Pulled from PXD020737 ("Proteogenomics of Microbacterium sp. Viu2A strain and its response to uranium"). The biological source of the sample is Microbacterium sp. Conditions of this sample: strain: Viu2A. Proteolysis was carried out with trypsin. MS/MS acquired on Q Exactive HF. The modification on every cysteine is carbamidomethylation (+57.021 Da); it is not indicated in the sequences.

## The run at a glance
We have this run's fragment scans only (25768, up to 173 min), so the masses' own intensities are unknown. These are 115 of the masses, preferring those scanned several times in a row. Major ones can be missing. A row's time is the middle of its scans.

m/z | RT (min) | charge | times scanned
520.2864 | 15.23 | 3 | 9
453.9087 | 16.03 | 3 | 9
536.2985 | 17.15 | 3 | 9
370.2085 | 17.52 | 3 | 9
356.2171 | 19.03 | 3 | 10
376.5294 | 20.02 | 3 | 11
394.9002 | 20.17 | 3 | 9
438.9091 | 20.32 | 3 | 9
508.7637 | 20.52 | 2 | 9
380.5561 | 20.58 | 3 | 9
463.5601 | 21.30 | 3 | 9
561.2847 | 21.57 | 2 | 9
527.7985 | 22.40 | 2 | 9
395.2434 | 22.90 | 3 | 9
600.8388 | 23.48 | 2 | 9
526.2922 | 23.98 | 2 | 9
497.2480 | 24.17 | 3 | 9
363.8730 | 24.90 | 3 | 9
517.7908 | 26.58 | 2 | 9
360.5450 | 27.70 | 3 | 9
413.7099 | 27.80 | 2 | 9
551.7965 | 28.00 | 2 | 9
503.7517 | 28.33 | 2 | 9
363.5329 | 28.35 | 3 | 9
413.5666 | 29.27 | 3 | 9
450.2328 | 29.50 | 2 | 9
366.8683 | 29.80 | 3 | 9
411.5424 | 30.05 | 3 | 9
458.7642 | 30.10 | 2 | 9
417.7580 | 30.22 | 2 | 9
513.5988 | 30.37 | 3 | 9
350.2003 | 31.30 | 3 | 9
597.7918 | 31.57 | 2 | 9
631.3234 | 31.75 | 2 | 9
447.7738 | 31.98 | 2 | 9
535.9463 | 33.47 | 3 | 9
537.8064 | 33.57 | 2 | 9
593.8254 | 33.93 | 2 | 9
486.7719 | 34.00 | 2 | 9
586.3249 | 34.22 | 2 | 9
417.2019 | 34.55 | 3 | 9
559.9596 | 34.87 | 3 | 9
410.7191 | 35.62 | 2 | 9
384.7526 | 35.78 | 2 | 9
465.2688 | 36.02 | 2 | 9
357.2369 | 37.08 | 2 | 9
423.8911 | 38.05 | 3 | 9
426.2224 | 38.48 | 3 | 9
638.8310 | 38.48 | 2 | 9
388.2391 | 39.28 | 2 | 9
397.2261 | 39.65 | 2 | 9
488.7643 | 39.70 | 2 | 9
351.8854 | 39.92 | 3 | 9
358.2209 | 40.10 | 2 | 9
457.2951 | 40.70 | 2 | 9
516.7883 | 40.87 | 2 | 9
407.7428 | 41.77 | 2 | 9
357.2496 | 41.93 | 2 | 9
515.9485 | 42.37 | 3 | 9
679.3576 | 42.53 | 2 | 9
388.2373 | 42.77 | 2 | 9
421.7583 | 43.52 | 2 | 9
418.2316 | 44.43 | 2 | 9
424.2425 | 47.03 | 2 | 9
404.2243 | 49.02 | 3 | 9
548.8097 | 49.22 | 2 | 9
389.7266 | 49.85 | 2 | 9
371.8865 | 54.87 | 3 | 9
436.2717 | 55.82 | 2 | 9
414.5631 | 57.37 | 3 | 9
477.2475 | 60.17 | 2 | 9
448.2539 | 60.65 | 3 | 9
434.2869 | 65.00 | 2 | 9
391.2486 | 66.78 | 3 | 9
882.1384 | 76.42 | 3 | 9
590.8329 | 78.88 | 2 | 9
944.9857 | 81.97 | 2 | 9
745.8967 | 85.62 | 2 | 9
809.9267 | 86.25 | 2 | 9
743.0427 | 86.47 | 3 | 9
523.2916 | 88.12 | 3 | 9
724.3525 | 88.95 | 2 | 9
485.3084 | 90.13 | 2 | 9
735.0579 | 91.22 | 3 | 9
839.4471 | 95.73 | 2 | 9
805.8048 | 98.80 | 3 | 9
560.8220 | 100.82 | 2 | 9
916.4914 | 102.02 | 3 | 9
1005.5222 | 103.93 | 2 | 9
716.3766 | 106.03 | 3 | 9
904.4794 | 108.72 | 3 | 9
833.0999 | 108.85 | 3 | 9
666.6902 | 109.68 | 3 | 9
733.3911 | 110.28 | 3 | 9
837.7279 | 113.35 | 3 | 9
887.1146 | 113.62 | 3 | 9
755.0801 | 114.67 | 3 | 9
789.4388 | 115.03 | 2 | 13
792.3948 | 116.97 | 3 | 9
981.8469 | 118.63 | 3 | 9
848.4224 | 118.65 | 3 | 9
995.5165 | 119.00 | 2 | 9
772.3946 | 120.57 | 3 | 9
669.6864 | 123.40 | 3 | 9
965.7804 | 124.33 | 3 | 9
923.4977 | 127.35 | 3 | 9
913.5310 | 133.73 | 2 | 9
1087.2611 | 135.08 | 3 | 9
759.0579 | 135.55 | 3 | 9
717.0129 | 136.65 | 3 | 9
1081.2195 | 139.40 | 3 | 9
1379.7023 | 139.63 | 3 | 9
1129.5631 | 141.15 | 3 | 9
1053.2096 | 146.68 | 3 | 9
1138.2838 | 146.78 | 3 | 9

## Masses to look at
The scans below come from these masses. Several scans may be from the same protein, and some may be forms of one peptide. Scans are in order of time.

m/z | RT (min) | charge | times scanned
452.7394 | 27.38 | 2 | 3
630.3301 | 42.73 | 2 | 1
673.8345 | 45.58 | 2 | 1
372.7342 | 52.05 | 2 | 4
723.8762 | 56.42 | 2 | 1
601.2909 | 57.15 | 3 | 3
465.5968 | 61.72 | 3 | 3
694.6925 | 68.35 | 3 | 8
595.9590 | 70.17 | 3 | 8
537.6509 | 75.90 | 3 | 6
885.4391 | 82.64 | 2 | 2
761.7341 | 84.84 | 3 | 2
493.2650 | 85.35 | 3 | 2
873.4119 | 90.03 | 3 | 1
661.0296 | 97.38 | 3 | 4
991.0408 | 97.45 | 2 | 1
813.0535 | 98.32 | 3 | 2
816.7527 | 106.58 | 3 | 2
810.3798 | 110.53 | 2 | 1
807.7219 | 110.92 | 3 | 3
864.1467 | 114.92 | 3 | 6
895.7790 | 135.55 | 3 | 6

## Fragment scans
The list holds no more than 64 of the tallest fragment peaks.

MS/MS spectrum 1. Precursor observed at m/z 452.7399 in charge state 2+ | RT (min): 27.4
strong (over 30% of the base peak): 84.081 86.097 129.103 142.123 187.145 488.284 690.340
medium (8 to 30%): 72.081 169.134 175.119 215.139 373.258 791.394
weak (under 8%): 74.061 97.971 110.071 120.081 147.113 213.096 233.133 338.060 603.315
Fragment ions: 175.119 is y1 +R; 373.258 is y3 +VV; 488.284 is y4 +D; 603.315 is y5 +D; 690.340 is y6 +S; 791.394 is y7 +T; 215.139 is b2 +LT; 187.145 is a2; 72.081 is imm. V; 74.061 is imm. T; 86.097 is imm. L/I
Interpretation: LTSDDVVR
Confidence: 0.99

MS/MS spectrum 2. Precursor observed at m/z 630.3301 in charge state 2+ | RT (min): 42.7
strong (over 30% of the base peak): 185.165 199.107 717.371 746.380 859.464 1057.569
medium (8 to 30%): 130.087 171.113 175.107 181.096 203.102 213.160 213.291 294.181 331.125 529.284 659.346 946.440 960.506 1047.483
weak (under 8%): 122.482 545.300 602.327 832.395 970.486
Fragment ions: 545.300 is y4; 602.327 is y5 +G; 659.346 is y6 +G; 746.380 is y7 +S; 859.464 is y8 +L; 960.506 is y9 +T; 1057.569 is y10 +P; 529.284 is y10++; 203.102 is b2 +TT; 175.107 is a2; 171.113 is TP-CO internal; 181.096 is TP-H2O internal; 199.107 is TP internal; 331.125 is SGGE internal
Interpretation: TTPTLSGGELQR
Confidence: 0.90
Probable co-eluting peptide: VLTNDPGTGVMR, charge 2, m/z 630.33; its peaks: 213.160 is b2; 717.371 is y7; 832.395 is y8; 946.440 is y9; 1047.483 is y10

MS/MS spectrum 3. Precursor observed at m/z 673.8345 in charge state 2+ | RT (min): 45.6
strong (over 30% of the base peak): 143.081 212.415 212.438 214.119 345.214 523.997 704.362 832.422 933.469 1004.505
Fragment ions: 345.214 is y3 +PTK; 704.362 is y6 +PFD; 832.422 is y8 +GA; 933.469 is y9 +T; 1004.505 is y10 +A; 143.081 is b2 +AA; 214.119 is b3 +A
Interpretation: AAAEATGAPFDPTK
Confidence: 0.99

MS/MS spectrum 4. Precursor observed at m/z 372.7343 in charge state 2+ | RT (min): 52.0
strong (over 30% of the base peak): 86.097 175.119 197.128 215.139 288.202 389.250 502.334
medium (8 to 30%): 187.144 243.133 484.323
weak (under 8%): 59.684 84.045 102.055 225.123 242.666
Fragment ions: 215.139 is b2 +TL; 197.128 is b2-H2O; 187.144 is a2; 86.097 is imm. L/I
Interpretation: TLAGLAAK
Confidence: 0.60

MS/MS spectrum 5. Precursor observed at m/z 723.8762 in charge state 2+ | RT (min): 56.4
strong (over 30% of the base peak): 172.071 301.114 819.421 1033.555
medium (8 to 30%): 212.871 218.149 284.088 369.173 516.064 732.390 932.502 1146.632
Fragment ions: 218.149 is y2 +AK; 732.390 is y8; 819.421 is y9 +S; 932.502 is y10 +L; 1033.555 is y11 +T; 1146.632 is y12 +I; 172.071 is b2 +GN; 301.114 is b3 +E; 284.088 is b3-NH3
Interpretation: GNEITLSGTADAVAK
Confidence: 0.99

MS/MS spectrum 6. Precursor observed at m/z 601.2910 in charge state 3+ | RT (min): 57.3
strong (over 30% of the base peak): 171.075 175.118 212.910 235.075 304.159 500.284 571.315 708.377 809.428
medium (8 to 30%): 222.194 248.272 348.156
Fragment ions: 175.118 is y1 +R; 500.284 is y4 +PLD; 571.315 is y5 +A; 708.377 is y6 +H; 809.428 is y7 +T; 235.075 is b2 +M[+15.9949]S; 348.156 is b3 +L; 171.075 is b2-CH4SO
Interpretation: M[+15.9949]SLAAGADM[+15.9949]ITHAPLDR
Confidence: 0.90

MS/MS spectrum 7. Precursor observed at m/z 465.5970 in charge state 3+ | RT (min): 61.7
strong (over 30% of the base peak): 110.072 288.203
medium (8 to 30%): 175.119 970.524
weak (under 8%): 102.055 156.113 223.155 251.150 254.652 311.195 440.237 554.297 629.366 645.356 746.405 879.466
Fragment ions: 175.119 is y1 +R; 288.203 is y2 +L; 645.356 is y5 +ELD; 746.405 is y6 +T; 629.366 is y10++; 251.150 is b2 +HL; 879.466 is b7; 440.237 is b7++; 554.297 is b9++ +LD; 970.524 is y8-H2O; 223.155 is a2; 102.055 is imm. E; 110.072 is imm. H
Interpretation: HLREITELDLR
Confidence: 0.99

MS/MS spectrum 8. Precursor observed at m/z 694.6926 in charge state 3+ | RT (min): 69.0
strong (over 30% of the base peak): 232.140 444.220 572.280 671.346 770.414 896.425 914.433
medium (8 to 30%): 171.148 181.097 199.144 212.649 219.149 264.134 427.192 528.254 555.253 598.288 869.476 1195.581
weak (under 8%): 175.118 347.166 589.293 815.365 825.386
Fragment ions: 175.118 is y1 +R; 232.140 is y2 +G; 347.166 is y3 +D; 444.220 is y4 +P; 572.280 is y5 +Q; 671.346 is y6 +V; 770.414 is y7 +V; 869.476 is y8 +V; 914.433 is b9; 427.192 is y4-NH3; 555.253 is y5-NH3; 825.386 is b8-H2O; 896.425 is b9-H2O; 1195.581 is b12-H2O; 598.288 is b12-H2O++; 219.149 is a2; 171.148 is VV-CO internal; 199.144 is VV internal
Interpretation: VFDGHSLSAPTTVVVQPDGR
Confidence: 0.90

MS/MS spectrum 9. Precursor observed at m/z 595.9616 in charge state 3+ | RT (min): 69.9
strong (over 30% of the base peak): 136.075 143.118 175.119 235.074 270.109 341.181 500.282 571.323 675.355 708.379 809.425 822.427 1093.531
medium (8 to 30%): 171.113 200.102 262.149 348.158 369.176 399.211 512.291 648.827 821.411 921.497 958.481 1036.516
Relative to scan 6, the neutral mass is about 15.99 Da lighter. Recurring here: that scan's b2, b3, y1, y4, y5, y6 and y7.
Fragment ions: 175.119 is y1 +R; 500.282 is y4 +PLD; 571.323 is y5 +A; 708.379 is y6 +H; 809.425 is y7 +T; 648.827 is y12++; 235.074 is b2 +M[+15.9949]S; 348.158 is b3 +L; 1036.516 is y9-NH3; 200.102 is AAG internal
Interpretation: M[+15.9949]SLAAGADMITHAPLDR
Confidence: 0.99

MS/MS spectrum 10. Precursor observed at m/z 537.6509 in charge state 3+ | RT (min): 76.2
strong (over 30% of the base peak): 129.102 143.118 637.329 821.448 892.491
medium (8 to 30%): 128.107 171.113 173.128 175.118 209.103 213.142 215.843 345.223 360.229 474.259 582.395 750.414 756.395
Fragment ions: 175.118 is y1 +R; 345.223 is y3 +AV; 637.329 is y5 +YE; 750.414 is y6 +L; 821.448 is y7 +A; 892.491 is y8 +A; 171.113 is b2 +GL; 582.395 is b6; 360.229 is b7++ +H; 143.118 is a2; 209.103 is AH internal
Interpretation: GLKVIAHAALYEAVR
Confidence: 0.99

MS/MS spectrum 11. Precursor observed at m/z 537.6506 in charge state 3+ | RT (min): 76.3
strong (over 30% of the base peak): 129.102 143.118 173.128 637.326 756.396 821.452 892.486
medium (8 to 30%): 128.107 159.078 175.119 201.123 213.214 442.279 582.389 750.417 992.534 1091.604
Same precursor as scan 10 and at about the same time. Shared peaks include that scan's b6, y1, y5, y6, y7 and y8.
Fragment ions: 175.119 is y1 +R; 637.326 is y5; 750.417 is y6 +L; 821.452 is y7 +A; 892.486 is y8 +A; 582.389 is b6; 143.118 is a2
Interpretation: GLKVIAHAALYEAVR
Confidence: 0.90

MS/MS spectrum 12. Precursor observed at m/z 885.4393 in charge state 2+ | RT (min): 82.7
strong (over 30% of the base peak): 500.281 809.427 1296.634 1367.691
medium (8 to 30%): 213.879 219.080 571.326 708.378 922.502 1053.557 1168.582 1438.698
Compared with scan 9, the neutral mass is about 16.00 Da lighter. Recurring here: that scan's y4, y5, y6 and y7. Shifted by that mass: that scan's b2 to 219.080.
Fragment ions: 500.281 is y4; 571.326 is y5 +A; 708.378 is y6 +H; 809.427 is y7 +T; 922.502 is y8 +I; 1053.557 is y9 +M; 1168.582 is y10 +D; 1296.634 is y12 +GA; 1367.691 is y13 +A; 1438.698 is y14 +A; 219.080 is b2 +MS
Interpretation: MSLAAGADMITHAPLDR
Confidence: 0.99

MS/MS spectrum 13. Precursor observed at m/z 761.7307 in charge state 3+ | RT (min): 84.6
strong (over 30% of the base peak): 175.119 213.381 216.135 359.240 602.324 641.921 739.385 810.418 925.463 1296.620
Fragment ions: 175.119 is y1 +R; 359.240 is y3 +AL; 602.324 is y6 +GAD; 739.385 is y7 +H; 810.418 is y8 +A; 1296.620 is y12; 216.135 is b2 +SK
Interpretation: SKGNLVLFQEELDAHGADALR
Confidence: 0.90

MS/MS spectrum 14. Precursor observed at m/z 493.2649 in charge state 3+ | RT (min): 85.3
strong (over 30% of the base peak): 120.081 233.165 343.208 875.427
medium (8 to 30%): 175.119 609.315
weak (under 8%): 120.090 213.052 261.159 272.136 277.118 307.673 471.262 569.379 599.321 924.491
Fragment ions: 175.119 is y1 +R; 343.208 is y3 +PA; 307.673 is y5++ +RD; 471.262 is y8++ +LVD; 609.315 is y10++ +FE; 261.159 is b2 +FI; 924.491 is y8-NH3; 233.165 is a2; 272.136 is DR internal; 277.118 is FE internal; 120.081 is imm. F
Interpretation: FIFELVDRDPAR
Confidence: 0.90

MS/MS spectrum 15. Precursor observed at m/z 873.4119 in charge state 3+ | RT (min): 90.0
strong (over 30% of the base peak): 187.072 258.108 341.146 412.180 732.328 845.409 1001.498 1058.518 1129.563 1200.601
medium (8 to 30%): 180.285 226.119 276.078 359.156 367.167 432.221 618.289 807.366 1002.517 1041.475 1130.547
Fragment ions: no ion series assigned
Interpretation: none found
Part of the spectrum fits: DAATAPGSYGVYTYAAGGVINADQER, charge 3, m/z 873.08; its peaks: 187.072 is b2; 258.108 is b3; 359.156 is b4; 432.221 is y3; 618.289 is y5; 732.328 is y6; 845.409 is y7; 1001.498 is y9; 1058.518 is y10; 1129.563 is y11; 1200.601 is y12

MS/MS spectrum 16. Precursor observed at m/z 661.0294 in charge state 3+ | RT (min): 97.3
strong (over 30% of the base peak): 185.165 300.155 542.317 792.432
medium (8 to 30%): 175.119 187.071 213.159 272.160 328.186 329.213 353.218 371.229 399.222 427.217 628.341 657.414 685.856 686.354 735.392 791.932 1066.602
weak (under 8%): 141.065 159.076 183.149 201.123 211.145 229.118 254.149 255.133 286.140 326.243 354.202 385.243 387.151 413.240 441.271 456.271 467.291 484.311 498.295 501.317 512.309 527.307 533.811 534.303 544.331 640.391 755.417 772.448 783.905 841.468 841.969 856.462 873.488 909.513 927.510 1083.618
Fragment ions: 175.119 is y1 +R; 544.331 is y5; 657.414 is y6 +I; 329.213 is y6++; 772.448 is y7 +D; 873.488 is y8 +T; 1083.618 is y10 +PL; 542.317 is y10++; 628.341 is y12++ +GD; 685.856 is y13++ +D; 735.392 is y14++ +V; 791.932 is y15++ +L; 841.468 is y16++ +V; 187.071 is b2 +AD; 300.155 is b3 +L; 399.222 is b4 +V; 512.309 is b5 +L; 456.271 is y4-NH3; 527.307 is y5-NH3; 640.391 is y6-NH3; 755.417 is y7-NH3; 856.462 is y8-NH3; 1066.602 is y10-NH3; 533.811 is y10-NH3++; 159.076 is a2; 272.160 is a3; 371.229 is a4; 484.311 is a5; 183.149 is PL-CO internal; 185.165 is LV-CO internal; 201.123 is DL-CO internal; 211.145 is PL internal; 213.159 is LV internal; 229.118 is DL internal; 326.243 is LVL internal; 328.186 is DLV internal; 387.151 is VDGD internal; 427.217 is DPLT internal; 441.271 is DLVL internal; 686.354 is y13++ isotope; 792.432 is y15++ isotope; 841.969 is y16++ isotope
Interpretation: ADLVLVDGDPLTDIAAARR
Confidence: 0.99

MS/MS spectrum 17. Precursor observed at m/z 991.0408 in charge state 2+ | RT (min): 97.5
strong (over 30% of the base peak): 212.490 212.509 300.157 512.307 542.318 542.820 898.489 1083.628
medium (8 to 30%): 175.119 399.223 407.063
Same neutral mass as scan 16, at another charge and at about the same time. Shared peaks include that scan's b3, b4, b5, y1, y10 and y10++.
Fragment ions: 175.119 is y1 +R; 1083.628 is y10; 542.318 is y10++; 300.157 is b3 +ADL; 399.223 is b4 +V; 512.307 is b5 +L; 542.820 is y10++ isotope
Interpretation: ADLVLVDGDPLTDIAAARR
Confidence: 0.90

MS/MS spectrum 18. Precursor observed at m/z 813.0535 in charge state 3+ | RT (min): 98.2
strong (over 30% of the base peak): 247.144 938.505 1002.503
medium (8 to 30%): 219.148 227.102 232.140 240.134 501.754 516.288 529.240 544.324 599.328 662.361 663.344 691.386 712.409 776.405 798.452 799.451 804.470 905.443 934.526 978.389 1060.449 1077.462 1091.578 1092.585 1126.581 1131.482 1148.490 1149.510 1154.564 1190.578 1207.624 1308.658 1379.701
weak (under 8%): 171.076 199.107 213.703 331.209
Fragment ions: 232.140 is y2 +GR; 331.209 is y3 +V; 516.288 is y5 +GQ; 776.405 is y7 +LM[+15.9949]; 905.443 is y8 +E; 1002.503 is y9 +P; 501.754 is y9++; 1190.578 is y11 +ST; 529.240 is b5; 1077.462 is b10; 1148.490 is b11 +A; 599.328 is y6-CH4SO; 712.409 is y7-CH4SO; 938.505 is y9-CH4SO; 1126.581 is y11-CH4SO; 1131.482 is b11-NH3
Interpretation: VADGWTNFDAAVSTPELM[+15.9949]GQVGR
Confidence: 0.90

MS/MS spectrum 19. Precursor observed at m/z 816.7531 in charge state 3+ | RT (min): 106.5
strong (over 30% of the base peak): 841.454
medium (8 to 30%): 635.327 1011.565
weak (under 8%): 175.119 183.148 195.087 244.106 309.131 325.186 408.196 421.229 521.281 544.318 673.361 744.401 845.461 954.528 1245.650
Fragment ions: 175.119 is y1 +R; 544.318 is y5; 673.361 is y6 +E; 744.401 is y7 +A; 841.454 is y8 +P; 421.229 is y8++; 954.528 is y9 +L; 1011.565 is y10 +G; 1245.650 is y12 +SF; 195.087 is b2 +GH; 309.131 is b3 +N; 408.196 is b4 +V; 521.281 is b5 +L; 635.327 is b6 +N; 845.461 is b8 +PI; 244.106 is GW internal; 325.186 is LNP internal
Interpretation: GHNVLNPIGWDSFGLPAENAAIR
Confidence: 0.99

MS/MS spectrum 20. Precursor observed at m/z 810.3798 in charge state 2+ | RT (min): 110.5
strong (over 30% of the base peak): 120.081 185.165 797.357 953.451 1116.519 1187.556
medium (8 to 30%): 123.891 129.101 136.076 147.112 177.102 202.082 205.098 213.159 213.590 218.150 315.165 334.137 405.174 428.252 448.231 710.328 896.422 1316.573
Fragment ions: 448.231 is y3 +WSR; 710.328 is y5 +FD; 797.357 is y6 +S; 896.422 is y7 +V; 953.451 is y8 +G; 1116.519 is y9 +Y; 1187.556 is y10 +A; 1316.573 is y11 +E; 129.101 is a2; 177.102 is GF-CO internal; 205.098 is GF internal; 120.081 is imm. F; 136.076 is imm. Y
Interpretation: VGFEAYGVSFDWSR
Confidence: 0.99

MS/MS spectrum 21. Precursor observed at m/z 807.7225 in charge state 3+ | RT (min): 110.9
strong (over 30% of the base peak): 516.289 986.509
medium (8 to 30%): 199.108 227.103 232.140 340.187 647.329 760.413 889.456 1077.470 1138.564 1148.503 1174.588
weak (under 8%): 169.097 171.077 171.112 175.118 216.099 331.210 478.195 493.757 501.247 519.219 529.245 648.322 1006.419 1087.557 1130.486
Against scan 18, the neutral mass is about 15.99 Da lighter. The peaks in common include that scan's b5, b10, b11, y2, y3 and y5. Moved by the same mass, divided by the ion's charge: that scan's y7 to 760.413, y8 to 889.456, y9 to 986.509, y9++ to 493.757, y11 to 1174.588.
Fragment ions: 175.118 is y1 +R; 232.140 is y2 +G; 331.210 is y3 +V; 516.289 is y5 +GQ; 647.329 is y6 +M; 760.413 is y7 +L; 889.456 is y8 +E; 986.509 is y9 +P; 493.757 is y9++; 1087.557 is y10 +T; 1174.588 is y11 +S; 171.112 is b2 +VA; 529.245 is b5 +DGW; 1006.419 is b9; 1077.470 is b10 +A; 1148.503 is b11 +A; 1130.486 is b11-H2O; 501.247 is a5; 199.108 is TP internal; 216.099 is TN internal; 227.103 is PE internal; 340.187 is PEL internal; 478.195 is TNFD internal
Interpretation: VADGWTNFDAAVSTPELMGQVGR
Confidence: 0.99

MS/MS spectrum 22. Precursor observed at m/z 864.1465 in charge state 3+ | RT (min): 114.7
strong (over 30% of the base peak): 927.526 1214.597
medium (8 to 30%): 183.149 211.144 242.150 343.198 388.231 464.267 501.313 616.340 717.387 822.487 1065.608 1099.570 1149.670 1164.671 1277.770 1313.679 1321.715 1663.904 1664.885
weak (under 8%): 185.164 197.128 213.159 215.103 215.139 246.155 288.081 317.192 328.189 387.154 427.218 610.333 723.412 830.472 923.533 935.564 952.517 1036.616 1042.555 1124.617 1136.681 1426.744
Fragment ions: 246.155 is y2 +AR; 317.192 is y3 +A; 388.231 is y4 +A; 501.313 is y5 +I; 616.340 is y6 +D; 717.387 is y7 +T; 830.472 is y8 +L; 927.526 is y9 +P; 464.267 is y9++; 1042.555 is y10 +D; 1099.570 is y11 +G; 1214.597 is y12 +D; 1313.679 is y13 +V; 1426.744 is y14 +L; 1124.617 is y22++; 242.150 is b3 +GAI; 343.198 is b4 +T; 952.517 is b10; 1065.608 is b11 +L; 1164.671 is b12 +V; 1277.770 is b13 +L; 1663.904 is b17; 1136.681 is a12; 183.149 is PL-CO internal; 185.164 is LV-CO internal; 197.128 is IT-H2O internal; 211.144 is PL internal; 213.159 is LV internal; 215.103 is VD internal; 215.139 is IT internal; 288.081 is DGD internal; 328.189 is DLV internal; 427.218 is DPLT internal; 610.333 is PGLRAD internal
Interpretation: GAITPGLRADLVLVDGDPLTDIAAAR
Confidence: 0.99

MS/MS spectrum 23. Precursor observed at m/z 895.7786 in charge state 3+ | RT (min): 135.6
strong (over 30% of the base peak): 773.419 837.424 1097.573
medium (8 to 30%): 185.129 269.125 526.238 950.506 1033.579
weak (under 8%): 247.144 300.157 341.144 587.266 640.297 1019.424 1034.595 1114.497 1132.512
Fragment ions: 526.238 is y4; 837.424 is y7 +PTL; 950.506 is y8 +I; 1097.573 is y9 +F; 185.129 is b2 +AL; 300.157 is b3 +D; 587.266 is b6 +DAT; 1019.424 is b10; 1132.512 is b11 +L; 773.419 is y7-CH4SO; 1033.579 is y9-CH4SO; 640.297 is b7-H2O; 1114.497 is b11-H2O; 247.144 is VF internal
Interpretation: ALDDATAETMLAQGTVFIPTLTM[+15.9949]MK
Confidence: 0.45
Lower-ranked matches: ALDDATAETMLAQGTVFIPTLTMM[+15.9949]K (confidence 0.45)
The site of the modification is ambiguous.

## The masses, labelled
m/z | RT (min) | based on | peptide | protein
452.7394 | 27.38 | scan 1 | LTSDDVVR | PhoH-like protein (A0A4Y4B337)
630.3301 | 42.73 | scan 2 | TTPTLSGGELQR | uvrA2
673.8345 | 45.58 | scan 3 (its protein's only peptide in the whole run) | AAAEATGAPFDPTK | Putative proline/betaine transporter (A0A4Y4BBD6) (rests on one peptide)
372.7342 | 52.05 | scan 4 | TLAGLAAK (uncertain) | AAA family ATPase (A0AAJ5VEP0), if the peptide is right
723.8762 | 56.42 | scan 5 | GNEITLSGTADAVAK | PhoH-like protein (A0A4Y4B337)
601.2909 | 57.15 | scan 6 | M[+15.9949]SLAAGADM[+15.9949]ITHAPLDR | Amidohydrolase (A0A2T7VZK8)
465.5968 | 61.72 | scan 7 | HLREITELDLR | aspA
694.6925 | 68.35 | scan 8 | VFDGHSLSAPTTVVVQPDGR | Amidohydrolase (A0A2T7VZK8)
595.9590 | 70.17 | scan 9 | M[+15.9949]SLAAGADMITHAPLDR | Amidohydrolase (A0A2T7VZK8)
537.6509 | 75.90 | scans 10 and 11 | GLKVIAHAALYEAVR | Amidohydrolase (A0A2T7VZK8)
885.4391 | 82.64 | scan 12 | MSLAAGADMITHAPLDR | Amidohydrolase (A0A2T7VZK8)
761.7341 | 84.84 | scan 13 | SKGNLVLFQEELDAHGADALR | leuS
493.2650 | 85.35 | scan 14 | FIFELVDRDPAR | thrC
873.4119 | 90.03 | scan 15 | no label | -
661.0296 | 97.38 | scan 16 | ADLVLVDGDPLTDIAAARR | Amidohydrolase (A0A2T7VZK8)
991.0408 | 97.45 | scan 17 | ADLVLVDGDPLTDIAAARR | Amidohydrolase (A0A2T7VZK8)
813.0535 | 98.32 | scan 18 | VADGWTNFDAAVSTPELM[+15.9949]GQVGR | rplA
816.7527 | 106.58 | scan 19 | GHNVLNPIGWDSFGLPAENAAIR | leuS
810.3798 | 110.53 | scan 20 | VGFEAYGVSFDWSR | leuS
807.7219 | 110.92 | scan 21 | VADGWTNFDAAVSTPELMGQVGR | rplA
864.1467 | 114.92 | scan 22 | GAITPGLRADLVLVDGDPLTDIAAAR | Amidohydrolase (A0A2T7VZK8)
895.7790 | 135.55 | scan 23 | ALDDATAETMLAQGTVFIPTLTM[+15.9949]MK (site uncertain) | Amidohydrolase (A0A2T7VZK8)

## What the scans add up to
- Scans 1 and 5: 2 peptides of PhoH-like protein (F6W70_09560, A0A4Y4B337, Microbacterium maritypicum). These scans cover residues 57-71 and 308-315 of its 370 residues.
- Scans 6, 8, 9, 10, 11, 12, 16, 17, 22 and 23: 6 peptides of Amidohydrolase (DC432_14890, A0A2T7VZK8, Microbacterium testaceum). These scans cover residues 19-38, 184-240 and 351-377 of its 388 residues.
- Scans 13, 19 and 20: 3 peptides of Leucine--tRNA ligase (leuS, A0A4Y4B777, Microbacterium maritypicum). These scans cover residues 86-108, 126-139 and 631-651 of its 863 residues.